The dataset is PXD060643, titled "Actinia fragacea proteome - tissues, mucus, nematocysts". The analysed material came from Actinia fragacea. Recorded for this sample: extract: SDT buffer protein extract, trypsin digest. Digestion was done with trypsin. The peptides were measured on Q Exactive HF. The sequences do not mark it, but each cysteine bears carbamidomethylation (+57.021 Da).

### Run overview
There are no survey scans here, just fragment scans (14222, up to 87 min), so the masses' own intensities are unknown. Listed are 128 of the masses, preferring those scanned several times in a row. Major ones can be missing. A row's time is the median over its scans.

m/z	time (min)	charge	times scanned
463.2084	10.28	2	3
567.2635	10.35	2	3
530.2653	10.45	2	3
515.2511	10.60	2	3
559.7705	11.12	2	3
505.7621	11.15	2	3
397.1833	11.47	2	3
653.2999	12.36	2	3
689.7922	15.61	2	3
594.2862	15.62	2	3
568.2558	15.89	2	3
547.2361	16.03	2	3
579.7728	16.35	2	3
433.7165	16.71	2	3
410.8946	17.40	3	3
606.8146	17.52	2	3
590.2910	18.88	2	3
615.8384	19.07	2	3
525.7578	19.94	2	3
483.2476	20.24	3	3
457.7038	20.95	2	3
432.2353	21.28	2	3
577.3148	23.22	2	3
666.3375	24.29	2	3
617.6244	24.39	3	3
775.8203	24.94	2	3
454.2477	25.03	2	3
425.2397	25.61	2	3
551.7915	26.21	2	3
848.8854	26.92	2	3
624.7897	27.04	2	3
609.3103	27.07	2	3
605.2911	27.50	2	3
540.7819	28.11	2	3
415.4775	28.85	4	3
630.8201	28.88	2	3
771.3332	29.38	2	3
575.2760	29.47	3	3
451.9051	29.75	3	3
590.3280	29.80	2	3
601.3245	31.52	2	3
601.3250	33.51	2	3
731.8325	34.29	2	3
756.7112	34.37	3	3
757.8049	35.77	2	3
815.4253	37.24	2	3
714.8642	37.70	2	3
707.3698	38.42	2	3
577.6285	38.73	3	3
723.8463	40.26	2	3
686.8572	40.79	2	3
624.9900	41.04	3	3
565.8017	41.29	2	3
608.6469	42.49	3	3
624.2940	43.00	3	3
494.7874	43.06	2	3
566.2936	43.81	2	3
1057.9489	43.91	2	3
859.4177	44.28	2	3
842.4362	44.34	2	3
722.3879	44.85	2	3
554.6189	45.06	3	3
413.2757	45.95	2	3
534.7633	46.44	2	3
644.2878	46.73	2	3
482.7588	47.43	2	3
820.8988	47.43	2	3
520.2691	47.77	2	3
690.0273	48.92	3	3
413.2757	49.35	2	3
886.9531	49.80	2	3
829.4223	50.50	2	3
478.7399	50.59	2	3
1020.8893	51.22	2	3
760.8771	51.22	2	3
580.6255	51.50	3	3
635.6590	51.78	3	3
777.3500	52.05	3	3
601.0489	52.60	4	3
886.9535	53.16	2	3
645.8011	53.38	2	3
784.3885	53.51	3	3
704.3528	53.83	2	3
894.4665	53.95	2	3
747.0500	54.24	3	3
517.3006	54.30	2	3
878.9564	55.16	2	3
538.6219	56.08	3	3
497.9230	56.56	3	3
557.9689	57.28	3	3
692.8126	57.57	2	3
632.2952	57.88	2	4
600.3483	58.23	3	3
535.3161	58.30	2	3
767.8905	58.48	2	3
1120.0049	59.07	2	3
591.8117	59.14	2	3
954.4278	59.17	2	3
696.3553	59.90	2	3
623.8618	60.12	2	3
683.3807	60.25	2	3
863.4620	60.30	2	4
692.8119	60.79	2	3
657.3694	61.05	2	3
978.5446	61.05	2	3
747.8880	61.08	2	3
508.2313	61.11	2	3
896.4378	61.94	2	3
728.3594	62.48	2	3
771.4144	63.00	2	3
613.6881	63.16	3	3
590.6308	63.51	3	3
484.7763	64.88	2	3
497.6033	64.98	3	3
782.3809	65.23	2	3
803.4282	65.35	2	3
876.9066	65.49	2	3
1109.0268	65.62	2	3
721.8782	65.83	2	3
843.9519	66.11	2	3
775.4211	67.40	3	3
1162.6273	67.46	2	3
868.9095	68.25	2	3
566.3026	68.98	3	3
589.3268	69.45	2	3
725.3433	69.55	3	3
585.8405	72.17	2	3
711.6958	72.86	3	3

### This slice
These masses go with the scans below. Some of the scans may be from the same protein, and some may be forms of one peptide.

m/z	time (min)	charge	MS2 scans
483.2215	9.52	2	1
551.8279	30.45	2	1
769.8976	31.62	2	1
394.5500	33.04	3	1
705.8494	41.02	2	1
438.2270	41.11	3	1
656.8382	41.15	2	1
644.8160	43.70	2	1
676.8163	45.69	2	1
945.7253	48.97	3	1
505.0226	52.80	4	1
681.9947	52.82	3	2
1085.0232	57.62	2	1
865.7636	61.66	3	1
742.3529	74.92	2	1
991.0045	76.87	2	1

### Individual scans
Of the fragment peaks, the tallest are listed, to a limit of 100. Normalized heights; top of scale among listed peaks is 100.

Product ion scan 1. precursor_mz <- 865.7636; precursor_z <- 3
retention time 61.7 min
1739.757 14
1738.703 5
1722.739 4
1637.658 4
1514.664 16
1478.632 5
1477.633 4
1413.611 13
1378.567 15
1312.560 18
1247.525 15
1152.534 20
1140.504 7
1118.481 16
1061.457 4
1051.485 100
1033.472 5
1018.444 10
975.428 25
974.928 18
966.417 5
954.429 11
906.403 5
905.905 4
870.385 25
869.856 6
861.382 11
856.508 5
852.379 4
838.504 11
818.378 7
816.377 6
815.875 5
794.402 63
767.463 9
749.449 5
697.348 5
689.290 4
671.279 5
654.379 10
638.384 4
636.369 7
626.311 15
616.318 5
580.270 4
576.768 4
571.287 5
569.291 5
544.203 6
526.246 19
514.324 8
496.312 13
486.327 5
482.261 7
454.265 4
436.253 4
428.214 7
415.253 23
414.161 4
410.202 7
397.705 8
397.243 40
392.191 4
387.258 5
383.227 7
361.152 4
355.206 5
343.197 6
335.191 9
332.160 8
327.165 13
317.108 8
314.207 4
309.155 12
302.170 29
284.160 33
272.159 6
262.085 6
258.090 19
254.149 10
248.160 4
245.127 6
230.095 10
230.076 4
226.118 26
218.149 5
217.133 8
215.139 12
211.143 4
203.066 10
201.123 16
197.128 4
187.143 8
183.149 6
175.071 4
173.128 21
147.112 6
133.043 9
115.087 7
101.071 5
Fragment ions: 1051.485 = y10, 794.402 = y8, 397.243 = b4-H2O, 284.160 = b3-H2O, 302.170 = b3, 226.118 = internal-PQ, 870.385 = y16++, 415.253 = b4, 173.128 = a2, 1152.534 = y11, 526.246 = y10++, 258.090 = internal-PC, 1312.560 = y12, 201.123 = b2, 1514.664 = y14, 626.311 = y6, 1739.757 = y16, 327.165 = internal-PQT, 496.312 = b5-H2O, 1413.611 = y13, 215.139 = internal-IT, 309.155 = internal-PQT-H2O, 954.429 = y9, 861.382 = y16-H2O++, 838.504 = b9-H2O, 230.095 = internal-PC-CO, 654.379 = b7-H2O, 254.149 = internal-GTL-H2O, 133.043 = imm(C(cam)), 335.191 = y3, 767.463 = b8-H2O, 187.143 = internal-IT-CO, 514.324 = b5, 397.705 = y8++, 482.261 = y4, 383.227 = internal-TLAP, 428.214 = internal-PQTT, 272.159 = internal-GTL, 147.112 = y1, 262.085 = internal-TC, 343.197 = internal-GTLA, 856.508 = b9, 101.071 = imm(Q), 1033.472 = y10-H2O, 906.403 = y17++ isotope, 697.348 = y7, 387.258 = a4, 569.291 = y5, 486.327 = a5, 689.290 = internal-PQTTCT, 248.160 = y2, 314.207 = internal-TLV, 1722.739 = y16-NH3, 197.128 = internal-IT-H2O, 576.768 = y11++, 905.905 = y17++
Peptide call: SITLVGTLAPQTTCTPCPAGSFSTK (99%)
From: UPF0577 protein KIAA1324-like (LOC116295656, A0A6P8HVN7, Actinia tenebrosa)

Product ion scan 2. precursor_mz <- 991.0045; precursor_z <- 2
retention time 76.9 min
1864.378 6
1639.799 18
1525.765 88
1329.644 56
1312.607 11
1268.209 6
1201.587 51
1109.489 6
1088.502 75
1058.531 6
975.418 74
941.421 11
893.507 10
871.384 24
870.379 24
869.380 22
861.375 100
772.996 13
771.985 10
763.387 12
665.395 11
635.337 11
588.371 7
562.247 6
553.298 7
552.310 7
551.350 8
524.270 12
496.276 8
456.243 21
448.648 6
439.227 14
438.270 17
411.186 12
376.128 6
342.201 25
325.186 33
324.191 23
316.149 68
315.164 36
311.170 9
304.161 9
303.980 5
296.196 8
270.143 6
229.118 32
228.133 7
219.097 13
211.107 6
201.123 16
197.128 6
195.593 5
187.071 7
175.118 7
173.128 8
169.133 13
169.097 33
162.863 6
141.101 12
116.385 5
Fragment ions: 861.375 = y7, 1525.765 = y13, 1088.502 = y9, 975.418 = y8, 1329.644 = y11, 1201.587 = y10, 315.164 = internal-SLN, 325.186 = internal-LNP, 229.118 = b2, 342.201 = b3, 324.191 = b3-H2O, 456.243 = b4, 1639.799 = y14, 438.270 = internal-PVQI, 201.123 = a2, 439.227 = internal-NPVQ, 169.133 = internal-PV-CO, 763.387 = y13++, 635.337 = b6-NH3, 1312.607 = y11-NH3, 665.395 = internal-PVQILN, 893.507 = b8, 311.170 = internal-NPV, 304.161 = y2, 551.350 = internal-PVQIL, 228.133 = internal-LN, 553.298 = b5, 175.118 = y1, 211.107 = b2-H2O, 562.247 = y4, 197.128 = internal-PV
Peptide call: (ac)-VSLNPVQILNPMAEEER (99%)
From: T-complex protein 1 subunit beta (LOC116289398, A0A6P8HHW9, Actinia tenebrosa)

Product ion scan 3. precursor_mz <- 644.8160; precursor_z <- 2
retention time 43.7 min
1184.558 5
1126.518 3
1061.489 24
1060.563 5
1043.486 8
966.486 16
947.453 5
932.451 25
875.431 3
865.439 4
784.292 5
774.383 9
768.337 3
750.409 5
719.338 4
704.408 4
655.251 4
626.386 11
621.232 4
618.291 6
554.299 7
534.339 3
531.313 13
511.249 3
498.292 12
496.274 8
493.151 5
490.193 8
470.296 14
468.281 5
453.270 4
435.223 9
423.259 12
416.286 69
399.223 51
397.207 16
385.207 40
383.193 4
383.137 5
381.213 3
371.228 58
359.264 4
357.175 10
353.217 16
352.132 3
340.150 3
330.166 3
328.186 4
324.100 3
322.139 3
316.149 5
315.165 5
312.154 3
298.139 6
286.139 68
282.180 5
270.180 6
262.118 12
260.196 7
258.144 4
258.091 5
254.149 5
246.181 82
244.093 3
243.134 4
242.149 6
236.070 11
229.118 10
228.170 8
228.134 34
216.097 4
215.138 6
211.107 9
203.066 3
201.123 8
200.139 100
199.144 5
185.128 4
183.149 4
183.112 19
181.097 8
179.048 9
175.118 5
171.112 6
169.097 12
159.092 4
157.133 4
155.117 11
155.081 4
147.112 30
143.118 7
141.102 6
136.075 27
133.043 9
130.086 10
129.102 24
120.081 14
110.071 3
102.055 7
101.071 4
Fragment ions: 200.139 = a2, 228.134 = b2, 147.112 = y1, 136.075 = imm(Y), 932.451 = y8, 129.102 = y1-H2O, 1061.489 = y9, 423.259 = y3, 130.086 = y1-NH3, 357.175 = b3, 211.107 = b2-NH3, 774.383 = y6, 1043.486 = y9-H2O, 102.055 = imm(E), 554.299 = y4, 260.196 = y2, 216.097 = internal-GTG, 340.150 = b3-NH3, 352.132 = internal-GYM, 322.139 = internal-TGY, 875.431 = y7
Peptide call: NLEGTGYMYIK (99%)
From: Neural cell adhesion molecule 1-like (LOC116298478, A0A6P8ICQ8, Actinia tenebrosa)

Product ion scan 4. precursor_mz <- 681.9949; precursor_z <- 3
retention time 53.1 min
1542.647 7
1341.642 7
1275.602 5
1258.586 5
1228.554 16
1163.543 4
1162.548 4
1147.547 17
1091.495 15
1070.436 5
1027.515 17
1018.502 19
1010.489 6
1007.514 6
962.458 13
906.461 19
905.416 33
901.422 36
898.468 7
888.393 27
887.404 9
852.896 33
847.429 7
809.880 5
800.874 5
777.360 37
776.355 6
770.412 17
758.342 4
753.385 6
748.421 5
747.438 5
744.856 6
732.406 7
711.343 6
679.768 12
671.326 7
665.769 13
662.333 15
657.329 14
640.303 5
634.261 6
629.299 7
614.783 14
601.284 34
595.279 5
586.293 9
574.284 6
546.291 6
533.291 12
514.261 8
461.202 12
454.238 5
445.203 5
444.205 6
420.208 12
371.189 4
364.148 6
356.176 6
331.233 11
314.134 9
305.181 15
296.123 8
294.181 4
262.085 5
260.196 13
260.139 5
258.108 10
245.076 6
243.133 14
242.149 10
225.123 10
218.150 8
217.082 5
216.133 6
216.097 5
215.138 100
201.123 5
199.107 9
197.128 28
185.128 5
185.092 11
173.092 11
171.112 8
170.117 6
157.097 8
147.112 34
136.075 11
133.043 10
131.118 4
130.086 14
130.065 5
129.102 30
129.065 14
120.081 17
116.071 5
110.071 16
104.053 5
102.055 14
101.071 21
Fragment ions: 215.138 = a2, 901.422 = y15++, 601.284 = y15+++, 147.112 = y1, 852.896 = y14++, 129.102 = y1-H2O, 101.071 = imm(Q), 120.081 = imm(F), 1228.554 = y10, 110.071 = imm(H), 1091.495 = y9, 130.086 = y1-NH3, 102.055 = a1, 614.783 = y10++, 243.133 = b2, 962.458 = y8, 260.196 = y2, 461.202 = internal-PSEF, 331.233 = y3, 225.123 = b2-H2O, 133.043 = imm(C(cam)), 314.134 = internal-PSE, 296.123 = internal-PSE-H2O, 1341.642 = y11, 847.429 = y7, 671.326 = y11++, 732.406 = y6, 574.284 = internal-PSEFL, 711.343 = internal-PSEFLH, 364.148 = internal-SEF, 744.856 = y12++, 800.874 = y13-NH3++
Peptide call: EIPSEFLHEDDQCIAIK (99%)
From: Histidine triad nucleotide-binding protein 1-like (LOC116301312, A0A6P8IH83, Actinia tenebrosa)

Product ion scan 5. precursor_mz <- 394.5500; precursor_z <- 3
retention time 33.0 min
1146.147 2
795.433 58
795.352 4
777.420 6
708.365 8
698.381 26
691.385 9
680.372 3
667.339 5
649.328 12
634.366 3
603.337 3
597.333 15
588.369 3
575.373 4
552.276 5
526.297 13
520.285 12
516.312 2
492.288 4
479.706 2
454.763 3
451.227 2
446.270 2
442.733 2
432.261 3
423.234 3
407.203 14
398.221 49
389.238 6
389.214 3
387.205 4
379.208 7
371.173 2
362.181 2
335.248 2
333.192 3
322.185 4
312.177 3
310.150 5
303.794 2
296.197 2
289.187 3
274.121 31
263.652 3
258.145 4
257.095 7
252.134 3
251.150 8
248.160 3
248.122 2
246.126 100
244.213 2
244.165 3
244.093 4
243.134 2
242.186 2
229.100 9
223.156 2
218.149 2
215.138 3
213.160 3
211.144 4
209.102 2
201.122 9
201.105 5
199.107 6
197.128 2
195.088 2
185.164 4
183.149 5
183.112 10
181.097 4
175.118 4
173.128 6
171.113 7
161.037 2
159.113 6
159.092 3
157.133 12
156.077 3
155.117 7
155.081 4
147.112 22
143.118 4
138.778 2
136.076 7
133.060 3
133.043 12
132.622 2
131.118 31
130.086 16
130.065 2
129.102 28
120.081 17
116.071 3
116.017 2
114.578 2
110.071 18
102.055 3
Fragment ions: 246.126 = a2, 795.433 = y7, 398.221 = y7++, 274.121 = b2, 129.102 = y1-H2O, 698.381 = y6, 147.112 = y1, 110.071 = imm(H), 130.086 = y1-NH3, 597.333 = y5, 407.203 = internal-PTAH, 526.297 = y4, 520.285 = internal-PTAHL, 133.043 = imm(C(cam)), 649.328 = internal-PTAHLE, 251.150 = internal-HL, 171.113 = internal-PT-CO, 777.420 = y7-H2O, 389.238 = y3, 199.107 = internal-PT, 183.149 = internal-LP-CO, 310.150 = internal-TAH, 181.097 = internal-PT-H2O, 322.185 = internal-AHL, 387.205 = b3, 258.145 = y2-H2O, 211.144 = internal-LP, 263.652 = y4++, 215.138 = internal-LE-CO, 680.372 = y6-H2O, 389.214 = y7-H2O++, 102.055 = imm(E), 454.763 = y8++, 423.234 = internal-TAHL, 243.134 = internal-LE, 223.156 = internal-HL-CO, 371.173 = internal-CLP, 451.227 = internal-AHLE, 209.102 = internal-AH
Peptide call: LCLPTAHLEK (99%)
From: UPF0577 protein KIAA1324-like (LOC116295656, A0A6P8HVN7, Actinia tenebrosa)

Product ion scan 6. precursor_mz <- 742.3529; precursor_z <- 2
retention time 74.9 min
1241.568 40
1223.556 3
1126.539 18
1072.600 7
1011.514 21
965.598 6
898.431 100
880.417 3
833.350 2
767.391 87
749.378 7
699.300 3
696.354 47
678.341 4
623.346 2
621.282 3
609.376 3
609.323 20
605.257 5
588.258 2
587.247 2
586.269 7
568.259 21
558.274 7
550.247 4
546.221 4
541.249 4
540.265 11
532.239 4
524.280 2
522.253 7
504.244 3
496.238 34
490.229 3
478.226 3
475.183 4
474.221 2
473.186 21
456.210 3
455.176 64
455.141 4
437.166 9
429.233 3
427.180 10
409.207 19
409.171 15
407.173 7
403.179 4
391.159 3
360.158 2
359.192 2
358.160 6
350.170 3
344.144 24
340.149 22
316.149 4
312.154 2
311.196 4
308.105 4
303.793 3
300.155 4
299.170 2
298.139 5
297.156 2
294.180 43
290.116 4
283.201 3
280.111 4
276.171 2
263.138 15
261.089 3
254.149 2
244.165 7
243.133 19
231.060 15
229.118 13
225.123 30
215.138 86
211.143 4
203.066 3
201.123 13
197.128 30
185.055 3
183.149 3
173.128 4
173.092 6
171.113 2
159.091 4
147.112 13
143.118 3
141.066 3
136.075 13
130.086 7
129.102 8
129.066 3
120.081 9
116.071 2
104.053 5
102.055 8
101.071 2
Fragment ions: 898.431 = y8, 767.391 = y7, 215.138 = a2, 455.176 = b4-H2O, 696.354 = y6, 294.180 = y2, 1241.568 = y11, 496.238 = y4, 225.123 = b2-H2O, 344.144 = internal-LDD, 340.149 = b3-H2O, 568.259 = b5-H2O, 473.186 = b4, 1011.514 = y9, 609.323 = y5, 409.207 = y3, 243.133 = b2, 1126.539 = y10, 231.060 = internal-DD, 201.123 = internal-SL, 229.118 = internal-LD, 147.112 = y1, 120.081 = imm(F), 129.102 = y1-H2O, 102.055 = a1, 130.086 = y1-NH3, 558.274 = a5, 749.378 = y7-H2O, 586.269 = b5, 358.160 = b3, 298.139 = internal-LSD-H2O, 104.053 = imm(M), 403.179 = internal-SLSD, 290.116 = internal-MAS, 173.128 = internal-SL-CO, 678.341 = y6-H2O, 316.149 = internal-LSD, 475.183 = internal-DDLM, 880.417 = y8-H2O, 203.066 = internal-SD, 478.226 = y4-H2O, 185.055 = internal-SD-H2O, 1223.556 = y11-H2O, 621.282 = y11++, 699.300 = b6-H2O, 360.158 = internal-DLM, 276.171 = y2-H2O, 359.192 = internal-ASLS
Peptide call: ELDDLMASLSDFK (99%)
From: Paxillin-like isoform X1 (LOC116305734, A0A6P8J055, Actinia tenebrosa)

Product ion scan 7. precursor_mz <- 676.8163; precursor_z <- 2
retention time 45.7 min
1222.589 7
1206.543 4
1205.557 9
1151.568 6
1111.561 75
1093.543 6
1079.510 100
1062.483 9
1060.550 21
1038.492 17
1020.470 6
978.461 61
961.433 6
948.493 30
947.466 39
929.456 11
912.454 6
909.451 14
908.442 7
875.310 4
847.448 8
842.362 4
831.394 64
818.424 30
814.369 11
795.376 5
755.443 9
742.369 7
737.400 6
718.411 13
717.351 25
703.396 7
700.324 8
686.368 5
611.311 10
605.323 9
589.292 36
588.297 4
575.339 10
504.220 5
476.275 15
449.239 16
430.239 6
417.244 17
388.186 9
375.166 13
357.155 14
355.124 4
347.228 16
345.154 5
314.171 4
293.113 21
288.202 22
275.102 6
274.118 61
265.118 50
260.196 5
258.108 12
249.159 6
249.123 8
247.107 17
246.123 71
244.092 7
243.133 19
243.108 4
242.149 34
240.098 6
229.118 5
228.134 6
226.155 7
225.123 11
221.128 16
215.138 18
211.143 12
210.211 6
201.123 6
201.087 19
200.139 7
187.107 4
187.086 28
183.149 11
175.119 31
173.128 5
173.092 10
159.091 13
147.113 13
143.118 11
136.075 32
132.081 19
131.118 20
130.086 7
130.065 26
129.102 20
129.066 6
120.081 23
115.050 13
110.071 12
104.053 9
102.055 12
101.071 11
Fragment ions: 1079.510 = y9, 246.123 = a2, 831.394 = y7, 978.461 = y8, 274.118 = b2, 589.292 = y5, 175.119 = y1, 717.351 = y6, 120.081 = imm(F), 288.202 = y2, 417.244 = y3, 357.155 = b3-H2O, 375.166 = b3, 159.091 = imm(W), 102.055 = imm(E), 814.369 = y7-NH3, 101.071 = imm(Q), 1062.483 = y9-NH3, 700.324 = y6-NH3, 961.433 = y8-NH3, 504.220 = b4-H2O
Peptide call: SWTFNQGDELR (99%)
From: UPF0577 protein KIAA1324-like (LOC116295656, A0A6P8HVN7, Actinia tenebrosa)

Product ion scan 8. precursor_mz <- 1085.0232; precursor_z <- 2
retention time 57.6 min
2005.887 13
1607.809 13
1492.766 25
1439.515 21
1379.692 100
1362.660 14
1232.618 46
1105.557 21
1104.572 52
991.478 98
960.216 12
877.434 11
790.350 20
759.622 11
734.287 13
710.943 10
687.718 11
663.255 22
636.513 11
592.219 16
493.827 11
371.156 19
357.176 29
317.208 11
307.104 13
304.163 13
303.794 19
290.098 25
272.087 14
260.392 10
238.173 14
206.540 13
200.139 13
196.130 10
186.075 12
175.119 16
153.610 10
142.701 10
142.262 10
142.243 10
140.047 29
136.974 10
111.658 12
Fragment ions: 1379.692 = y12, 991.478 = y9, 1104.572 = y10, 1232.618 = y11, 1492.766 = y13, 290.098 = b3, 790.350 = b8, 371.156 = b4-H2O, 175.119 = y1, 1362.660 = y12-NH3, 272.087 = b3-H2O, 304.163 = y2, 877.434 = y8
Peptide call: SDSVSSNIFQINSNTSALER (90%)
From: Syntaxin-7-like (LOC116295920, A0A6P8HWI9, Actinia tenebrosa)

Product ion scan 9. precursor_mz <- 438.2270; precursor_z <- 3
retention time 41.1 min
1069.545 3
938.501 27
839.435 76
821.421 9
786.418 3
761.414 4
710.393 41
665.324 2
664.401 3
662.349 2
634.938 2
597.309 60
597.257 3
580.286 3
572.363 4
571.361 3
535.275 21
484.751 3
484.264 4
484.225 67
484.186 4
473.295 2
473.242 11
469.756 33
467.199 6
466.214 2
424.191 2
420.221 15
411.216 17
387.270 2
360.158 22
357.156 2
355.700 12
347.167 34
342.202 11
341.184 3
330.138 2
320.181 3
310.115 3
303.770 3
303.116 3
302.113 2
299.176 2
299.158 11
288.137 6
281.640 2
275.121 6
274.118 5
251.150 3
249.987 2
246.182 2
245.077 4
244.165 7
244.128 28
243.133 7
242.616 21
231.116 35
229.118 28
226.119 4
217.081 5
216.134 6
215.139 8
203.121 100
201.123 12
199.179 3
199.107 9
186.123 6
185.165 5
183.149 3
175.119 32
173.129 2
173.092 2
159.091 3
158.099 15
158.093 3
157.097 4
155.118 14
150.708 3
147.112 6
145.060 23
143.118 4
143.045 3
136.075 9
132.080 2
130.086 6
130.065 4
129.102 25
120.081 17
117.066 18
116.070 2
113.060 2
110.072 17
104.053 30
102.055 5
Fragment ions: 203.121 = internal-VM-CO, 839.435 = y7, 484.225 = y4, 597.309 = y5, 710.393 = y6, 231.116 = internal-VM, 347.167 = y3, 469.756 = y8++, 175.119 = y1, 104.053 = imm(M), 229.118 = internal-VE, 244.128 = b3, 938.501 = y8, 129.102 = internal-GV-CO, 145.060 = b2, 360.158 = internal-MVE, 535.275 = y9++, 242.616 = y4++, 117.066 = a2, 411.216 = y7-H2O++, 110.072 = imm(H), 420.221 = y7++, 201.123 = internal-VE-CO, 355.700 = y6++, 342.202 = internal-VEL, 473.242 = internal-MVEL, 299.158 = y5++, 821.421 = y7-H2O, 215.139 = internal-EL-CO, 243.133 = internal-EL, 467.199 = y4-NH3, 216.134 = a3, 288.137 = internal-GVM, 102.055 = imm(E), 157.097 = internal-GV, 226.119 = b3-H2O, 1069.545 = y9, 158.093 = y1-NH3, 251.150 = internal-LH, 310.115 = internal-HGD, 580.286 = y5-NH3, 466.214 = y4-H2O, 357.156 = b4-H2O, 330.138 = y3-NH3
Peptide call: SGVMVELLHGDR (99%)
From: UPF0577 protein KIAA1324-like (LOC116295656, A0A6P8HVN7, Actinia tenebrosa)

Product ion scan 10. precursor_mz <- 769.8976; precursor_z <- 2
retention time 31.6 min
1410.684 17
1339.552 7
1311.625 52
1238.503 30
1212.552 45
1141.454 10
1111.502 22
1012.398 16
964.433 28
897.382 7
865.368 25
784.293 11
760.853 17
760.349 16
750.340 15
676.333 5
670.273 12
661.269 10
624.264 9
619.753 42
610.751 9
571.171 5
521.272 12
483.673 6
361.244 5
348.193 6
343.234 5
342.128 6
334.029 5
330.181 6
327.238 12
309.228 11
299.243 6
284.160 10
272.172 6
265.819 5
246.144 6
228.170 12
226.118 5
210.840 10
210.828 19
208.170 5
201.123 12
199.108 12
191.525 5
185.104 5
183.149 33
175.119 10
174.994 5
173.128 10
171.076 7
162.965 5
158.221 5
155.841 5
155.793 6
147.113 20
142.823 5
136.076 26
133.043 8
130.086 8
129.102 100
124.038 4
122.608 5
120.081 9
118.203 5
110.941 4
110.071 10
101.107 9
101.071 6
Fragment ions: 129.102 = y1-H2O, 1311.625 = y11, 1212.552 = y10, 964.433 = y8, 865.368 = y7, 1111.502 = y9, 147.113 = y1, 1410.684 = y12, 750.340 = y6, 228.170 = b2, 327.238 = b3, 521.272 = y4, 309.228 = b3-H2O, 101.107 = a1, 120.081 = imm(F), 130.086 = y1-NH3, 133.043 = imm(C(cam)), 348.193 = internal-VTF, 330.181 = internal-VTF-H2O, 299.243 = a3, 361.244 = y3, 343.234 = y3-H2O
Peptide call: KVVTFVDNDCTLK (99%)
From: UPF0577 protein KIAA1324-like (LOC116295656, A0A6P8HVN7, Actinia tenebrosa)

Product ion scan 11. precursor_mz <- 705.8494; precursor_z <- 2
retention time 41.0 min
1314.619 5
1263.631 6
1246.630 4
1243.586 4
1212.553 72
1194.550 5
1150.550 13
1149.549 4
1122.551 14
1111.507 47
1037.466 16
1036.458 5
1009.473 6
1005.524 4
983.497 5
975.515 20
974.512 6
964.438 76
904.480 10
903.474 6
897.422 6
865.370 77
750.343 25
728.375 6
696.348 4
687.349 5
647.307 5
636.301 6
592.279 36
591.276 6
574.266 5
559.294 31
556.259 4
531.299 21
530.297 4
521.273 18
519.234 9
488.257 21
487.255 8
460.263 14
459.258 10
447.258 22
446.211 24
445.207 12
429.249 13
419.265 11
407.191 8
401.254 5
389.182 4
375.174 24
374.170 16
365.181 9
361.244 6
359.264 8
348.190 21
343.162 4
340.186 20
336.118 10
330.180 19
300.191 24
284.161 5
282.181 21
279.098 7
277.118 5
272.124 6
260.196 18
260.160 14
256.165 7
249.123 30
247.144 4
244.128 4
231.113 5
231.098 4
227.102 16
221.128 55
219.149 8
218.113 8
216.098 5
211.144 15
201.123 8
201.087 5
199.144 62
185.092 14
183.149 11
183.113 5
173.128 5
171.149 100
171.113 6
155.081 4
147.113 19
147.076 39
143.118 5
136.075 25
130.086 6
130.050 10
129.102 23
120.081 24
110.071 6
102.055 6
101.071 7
Relative to scan 10, this peptide measures about 128.10 Da lighter. Shared peaks include that scan's y1, y3, y4, y6, y7, y8, y9 and y10. Shifted by that mass: scan 10's b3 to 199.144 (b2 here).
Fragment ions: 171.149 = a2, 865.370 = y7, 964.438 = y8, 1212.553 = y10, 199.144 = b2, 221.128 = internal-TF-CO, 1111.507 = y9, 249.123 = internal-TF, 750.343 = y6, 120.081 = imm(F), 300.191 = b3, 129.102 = y1-H2O, 447.258 = b4, 348.190 = internal-VTF, 282.181 = b3-H2O, 147.113 = y1, 330.180 = internal-VTF-H2O, 521.273 = y4, 260.196 = y2, 429.249 = b4-H2O, 419.265 = a4, 201.123 = internal-VT, 219.149 = internal-FV-CO, 636.301 = y5, 130.086 = y1-NH3, 361.244 = y3, 231.113 = internal-TF-H2O, 647.307 = y11-H2O++, 173.128 = internal-VT-CO, 1194.550 = y10-H2O, 183.113 = internal-VT-H2O, 247.144 = internal-FV, 556.259 = y9++
Peptide call: VVTFVDNDCTLK (99%)
From: UPF0577 protein KIAA1324-like (LOC116295656, A0A6P8HVN7, Actinia tenebrosa)

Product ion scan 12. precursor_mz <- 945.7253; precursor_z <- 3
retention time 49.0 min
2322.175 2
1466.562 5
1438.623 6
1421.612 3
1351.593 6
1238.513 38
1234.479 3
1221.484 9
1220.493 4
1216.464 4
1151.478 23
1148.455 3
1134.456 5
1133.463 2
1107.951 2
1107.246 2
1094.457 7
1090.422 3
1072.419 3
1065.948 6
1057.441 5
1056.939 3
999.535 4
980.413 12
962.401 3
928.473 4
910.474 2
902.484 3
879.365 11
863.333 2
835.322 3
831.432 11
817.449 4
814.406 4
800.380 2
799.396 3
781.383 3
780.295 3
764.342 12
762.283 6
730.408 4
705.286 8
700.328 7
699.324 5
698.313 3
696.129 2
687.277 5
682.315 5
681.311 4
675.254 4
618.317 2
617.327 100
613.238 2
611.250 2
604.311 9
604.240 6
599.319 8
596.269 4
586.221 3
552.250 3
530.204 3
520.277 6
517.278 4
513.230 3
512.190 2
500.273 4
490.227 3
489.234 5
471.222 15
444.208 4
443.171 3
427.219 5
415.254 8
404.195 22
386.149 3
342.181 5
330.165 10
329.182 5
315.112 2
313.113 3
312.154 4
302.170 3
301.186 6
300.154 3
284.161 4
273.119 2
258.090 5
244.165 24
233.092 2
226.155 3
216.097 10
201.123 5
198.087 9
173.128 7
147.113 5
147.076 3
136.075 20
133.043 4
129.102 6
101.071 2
Fragment ions: 1238.513 = y11, 244.165 = y2, 1151.478 = y10, 404.195 = y3, 136.075 = imm(Y), 764.342 = y6, 980.413 = y8, 879.365 = y7, 216.097 = b3, 198.087 = b3-H2O, 604.311 = y5, 1221.484 = y11-NH3, 705.286 = b7, 173.128 = internal-SI-CO, 1094.457 = y9, 1438.623 = y13, 604.240 = b6, 129.102 = y1-H2O, 1065.948 = y20++, 301.186 = a4, 1351.593 = y12, 1466.562 = b15-H2O, 687.277 = b7-H2O, 1134.456 = y10-NH3, 1057.441 = y20-NH3++, 258.090 = internal-PC, 329.182 = b4, 147.113 = y1, 201.123 = internal-SI, 1216.464 = b13-H2O, 444.208 = b5, 517.278 = y4, 1220.493 = y11-H2O, 133.043 = imm(C(cam)), 386.149 = internal-PCGA, 1090.422 = b11, 443.171 = internal-PCGAG, 300.154 = internal-ALD, 1056.939 = y20-H2O++, 962.401 = y8-H2O, 1421.612 = y13-NH3, 226.155 = y2-H2O, 1072.419 = b11-H2O, 1234.479 = b13, 530.204 = internal-PCGAGS, 315.112 = internal-PCG, 611.250 = y11-NH3++, 1107.951 = y21-NH3++, 273.119 = internal-GNT, 1133.463 = y10-H2O
Peptide call: GSALDCTPCGAGSYSISGNTDCSLCPK (99%)
From: UPF0577 protein KIAA1324-like (LOC116295656, A0A6P8HVN7, Actinia tenebrosa)

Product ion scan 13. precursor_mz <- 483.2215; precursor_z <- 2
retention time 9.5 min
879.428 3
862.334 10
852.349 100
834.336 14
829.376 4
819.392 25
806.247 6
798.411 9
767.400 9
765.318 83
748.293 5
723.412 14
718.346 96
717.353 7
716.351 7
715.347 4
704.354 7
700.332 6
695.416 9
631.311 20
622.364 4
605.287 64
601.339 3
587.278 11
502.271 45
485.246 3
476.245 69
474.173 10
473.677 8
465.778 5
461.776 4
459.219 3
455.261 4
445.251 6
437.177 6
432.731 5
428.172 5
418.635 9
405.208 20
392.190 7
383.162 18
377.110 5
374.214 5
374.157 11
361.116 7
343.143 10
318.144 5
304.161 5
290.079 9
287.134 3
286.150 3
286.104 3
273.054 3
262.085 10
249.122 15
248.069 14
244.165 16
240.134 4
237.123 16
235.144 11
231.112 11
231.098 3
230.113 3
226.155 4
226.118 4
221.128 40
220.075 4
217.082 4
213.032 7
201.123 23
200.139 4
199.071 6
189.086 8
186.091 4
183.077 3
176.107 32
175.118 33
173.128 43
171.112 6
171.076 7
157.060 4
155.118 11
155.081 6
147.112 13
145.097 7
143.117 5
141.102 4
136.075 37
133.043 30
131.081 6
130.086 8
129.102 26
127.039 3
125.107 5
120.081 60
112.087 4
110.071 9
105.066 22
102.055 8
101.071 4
Fragment ions: 852.349 = y7, 765.318 = y6, 476.245 = y4, 605.287 = y5, 173.128 = a2, 175.118 = y1, 133.043 = imm(C(cam)), 201.123 = b2, 405.208 = y3, 383.162 = y6++, 834.336 = y7-H2O, 587.278 = y5-H2O, 374.157 = y6-H2O++, 343.143 = b3-H2O, 102.055 = imm(E), 361.116 = internal-CEA, 304.161 = y2, 377.110 = internal-SCE, 748.293 = y6-NH3, 112.087 = imm(R-NH3), 286.150 = y2-H2O, 459.219 = y4-NH3, 287.134 = y2-NH3, 230.113 = y4-NH3++
Peptide call: LSCEATER (99%)
From: Fascin (LOC116297236, A0A6P8I187, Actinia tenebrosa)
Further peaks fit a co-eluting peptide: FTSEGAAQR [z=2] - 249.122 = b2, 374.214 = y3, 445.251 = y4, 502.271 = y5, 631.311 = y6, 718.346 = y7, 819.392 = y8

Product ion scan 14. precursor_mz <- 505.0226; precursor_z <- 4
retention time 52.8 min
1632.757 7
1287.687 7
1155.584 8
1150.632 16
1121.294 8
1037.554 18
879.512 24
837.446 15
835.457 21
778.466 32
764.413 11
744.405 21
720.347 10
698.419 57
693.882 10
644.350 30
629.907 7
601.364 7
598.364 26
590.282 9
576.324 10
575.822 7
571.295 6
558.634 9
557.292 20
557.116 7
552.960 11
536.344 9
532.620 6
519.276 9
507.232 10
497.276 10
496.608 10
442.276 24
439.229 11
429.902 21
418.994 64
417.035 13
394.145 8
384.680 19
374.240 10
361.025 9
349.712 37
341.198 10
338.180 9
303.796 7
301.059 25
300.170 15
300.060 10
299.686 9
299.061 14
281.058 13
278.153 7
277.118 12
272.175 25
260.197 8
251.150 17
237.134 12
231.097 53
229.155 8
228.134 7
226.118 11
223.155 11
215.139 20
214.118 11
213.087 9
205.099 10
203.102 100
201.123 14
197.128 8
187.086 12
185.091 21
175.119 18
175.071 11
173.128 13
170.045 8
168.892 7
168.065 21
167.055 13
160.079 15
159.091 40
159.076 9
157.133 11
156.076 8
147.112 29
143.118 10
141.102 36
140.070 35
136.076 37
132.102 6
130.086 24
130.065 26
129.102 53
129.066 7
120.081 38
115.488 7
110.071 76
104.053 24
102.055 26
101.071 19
Fragment ions: 203.102 = a2, 110.071 = imm(H), 698.419 = y6, 231.097 = b2, 129.102 = y1-H2O, 159.091 = imm(W), 349.712 = y6++, 644.350 = y11++, 147.112 = y1, 102.055 = imm(E), 130.086 = y1-NH3, 104.053 = imm(M), 429.902 = y11+++, 744.405 = y13++, 101.071 = imm(Q), 1037.554 = y9, 1150.632 = y10, 837.446 = y14++, 439.229 = internal-PQVN, 496.608 = y13+++, 693.882 = y12++, 341.198 = y6-NH3++, 576.324 = y10++ isotope, 374.240 = y3, 338.180 = internal-TVH, 519.276 = y9++, 558.634 = y14+++, 213.087 = b2-H2O, 260.197 = y2, 601.364 = y5, 575.822 = y10++, 1287.687 = y11
Peptide call: TELWTVHLAMHPQVNLK (99%)
From: Fascin (LOC116297236, A0A6P8I187, Actinia tenebrosa)

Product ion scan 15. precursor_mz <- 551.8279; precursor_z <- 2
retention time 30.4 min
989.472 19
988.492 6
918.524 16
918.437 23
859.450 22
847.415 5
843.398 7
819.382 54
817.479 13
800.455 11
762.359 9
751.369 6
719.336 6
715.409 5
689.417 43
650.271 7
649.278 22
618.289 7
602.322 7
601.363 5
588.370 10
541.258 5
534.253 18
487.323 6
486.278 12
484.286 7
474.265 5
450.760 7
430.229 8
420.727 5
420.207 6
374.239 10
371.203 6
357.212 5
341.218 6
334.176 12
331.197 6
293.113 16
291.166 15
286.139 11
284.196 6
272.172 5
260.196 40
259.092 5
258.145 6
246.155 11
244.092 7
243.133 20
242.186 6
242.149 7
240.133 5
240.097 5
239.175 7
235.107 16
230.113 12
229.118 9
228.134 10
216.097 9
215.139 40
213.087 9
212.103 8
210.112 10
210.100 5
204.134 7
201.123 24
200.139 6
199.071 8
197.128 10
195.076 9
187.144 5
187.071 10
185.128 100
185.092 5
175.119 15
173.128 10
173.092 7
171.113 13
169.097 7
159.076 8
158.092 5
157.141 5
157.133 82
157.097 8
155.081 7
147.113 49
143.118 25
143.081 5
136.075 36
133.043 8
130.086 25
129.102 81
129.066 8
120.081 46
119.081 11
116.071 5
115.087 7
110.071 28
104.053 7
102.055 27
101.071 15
Fragment ions: 185.128 = b2, 157.133 = a2, 129.102 = y1-H2O, 147.113 = y1, 689.417 = y6, 260.196 = y2, 130.086 = y1-NH3, 918.524 = y8, 101.071 = imm(Q), 817.479 = y7, 486.278 = y9-H2O++, 800.455 = y7-NH3, 588.370 = y5, 430.229 = internal-TTNL, 450.760 = y8-H2O++, 242.186 = y2-H2O, 341.218 = internal-NLL, 487.323 = y4
Peptide call: LATQTTNLLK (99%)
From: Syntaxin-7-like (LOC116295920, A0A6P8HWI9, Actinia tenebrosa)

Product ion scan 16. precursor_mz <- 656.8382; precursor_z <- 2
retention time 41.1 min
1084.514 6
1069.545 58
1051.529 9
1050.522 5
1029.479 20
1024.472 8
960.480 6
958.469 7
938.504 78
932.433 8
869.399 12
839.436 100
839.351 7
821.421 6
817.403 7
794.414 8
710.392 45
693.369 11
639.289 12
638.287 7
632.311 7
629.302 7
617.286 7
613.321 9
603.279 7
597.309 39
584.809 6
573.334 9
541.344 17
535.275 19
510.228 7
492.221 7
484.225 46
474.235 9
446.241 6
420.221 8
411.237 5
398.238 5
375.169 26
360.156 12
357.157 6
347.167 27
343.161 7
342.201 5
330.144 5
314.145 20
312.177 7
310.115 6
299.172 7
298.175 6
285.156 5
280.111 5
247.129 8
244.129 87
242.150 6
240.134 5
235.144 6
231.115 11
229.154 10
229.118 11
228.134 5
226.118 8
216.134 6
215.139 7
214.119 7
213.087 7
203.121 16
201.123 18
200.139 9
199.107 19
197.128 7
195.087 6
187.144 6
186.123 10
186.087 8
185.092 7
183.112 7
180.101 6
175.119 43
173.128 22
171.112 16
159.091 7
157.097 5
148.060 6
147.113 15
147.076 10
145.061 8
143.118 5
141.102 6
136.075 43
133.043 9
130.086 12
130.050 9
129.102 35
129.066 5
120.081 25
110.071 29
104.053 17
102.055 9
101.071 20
The same neutral mass as scan 9, in a different charge state and at about the same time. The peaks in common include scan 9's y4, y5, y6, y7, y7++, y8, y9 and y9++.
Fragment ions: 839.436 = y7, 244.129 = b3, 938.504 = y8, 1069.545 = y9, 484.225 = y4, 710.392 = y6, 175.119 = y1, 597.309 = y5, 129.102 = internal-GV-CO, 110.071 = imm(H), 347.167 = y3, 375.169 = b4, 535.275 = y9++, 201.123 = internal-VE-CO, 104.053 = imm(M), 203.121 = internal-VM-CO, 360.156 = internal-MVE, 693.369 = y6-NH3, 229.118 = internal-VE, 231.115 = internal-VM, 102.055 = imm(E), 1051.529 = y9-H2O, 613.321 = y11++, 474.235 = b5, 145.061 = b2, 420.221 = y7++, 226.118 = b3-H2O, 603.279 = b6, 821.421 = y7-H2O, 584.809 = y10++, 446.241 = a5, 216.134 = a3, 310.115 = internal-HGD, 357.157 = b4-H2O, 195.087 = internal-HG, 157.097 = internal-GV, 342.201 = internal-VEL
Peptide call: SGVMVELLHGDR (99%)
From: UPF0577 protein KIAA1324-like (LOC116295656, A0A6P8HVN7, Actinia tenebrosa)

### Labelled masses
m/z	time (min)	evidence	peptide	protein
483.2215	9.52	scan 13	LSCEATER	Fascin (A0A6P8I187)
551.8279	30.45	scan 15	LATQTTNLLK	Syntaxin-7-like (A0A6P8HWI9)
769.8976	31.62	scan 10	KVVTFVDNDCTLK	UPF0577 protein KIAA1324-like (A0A6P8HVN7)
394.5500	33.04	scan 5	LCLPTAHLEK	UPF0577 protein KIAA1324-like (A0A6P8HVN7)
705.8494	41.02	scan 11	VVTFVDNDCTLK	UPF0577 protein KIAA1324-like (A0A6P8HVN7)
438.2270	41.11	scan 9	SGVMVELLHGDR	UPF0577 protein KIAA1324-like (A0A6P8HVN7)
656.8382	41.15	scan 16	SGVMVELLHGDR	UPF0577 protein KIAA1324-like (A0A6P8HVN7)
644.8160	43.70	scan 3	NLEGTGYMYIK	Neural cell adhesion molecule 1-like (A0A6P8ICQ8)
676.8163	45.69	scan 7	SWTFNQGDELR	UPF0577 protein KIAA1324-like (A0A6P8HVN7)
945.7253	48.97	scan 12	GSALDCTPCGAGSYSISGNTDCSLCPK	UPF0577 protein KIAA1324-like (A0A6P8HVN7)
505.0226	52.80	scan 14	TELWTVHLAMHPQVNLK	Fascin (A0A6P8I187)
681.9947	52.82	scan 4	EIPSEFLHEDDQCIAIK	Histidine triad nucleotide-binding protein 1-like (A0A6P8IH83)
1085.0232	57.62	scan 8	SDSVSSNIFQINSNTSALER	Syntaxin-7-like (A0A6P8HWI9)
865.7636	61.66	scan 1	SITLVGTLAPQTTCTPCPAGSFSTK	UPF0577 protein KIAA1324-like (A0A6P8HVN7)
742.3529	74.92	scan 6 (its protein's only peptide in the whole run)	ELDDLMASLSDFK	Paxillin-like isoform X1 (A0A6P8J055) (rests on one peptide)
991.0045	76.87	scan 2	(ac)-VSLNPVQILNPMAEEER	T-complex protein 1 subunit beta (A0A6P8HHW9)

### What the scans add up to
- Scans 1, 5, 7, 9, 10, 11, 12 and 16: 7 peptides of UPF0577 protein KIAA1324-like (LOC116295656, A0A6P8HVN7, Actinia tenebrosa). These scans cover residues 44-56, 248-272, 359-368, 562-572, 593-619 and 799-810 of its 994 residues.
- Scans 8 and 15: 2 peptides of Syntaxin-7-like (LOC116295920, A0A6P8HWI9, Actinia tenebrosa). These scans cover residues 40-59 and 86-95 of its 281 residues.
- Scans 13 and 14: 2 peptides of Fascin (LOC116297236, A0A6P8I187, Actinia tenebrosa). These scans cover residues 69-76 and 117-133 of its 479 residues.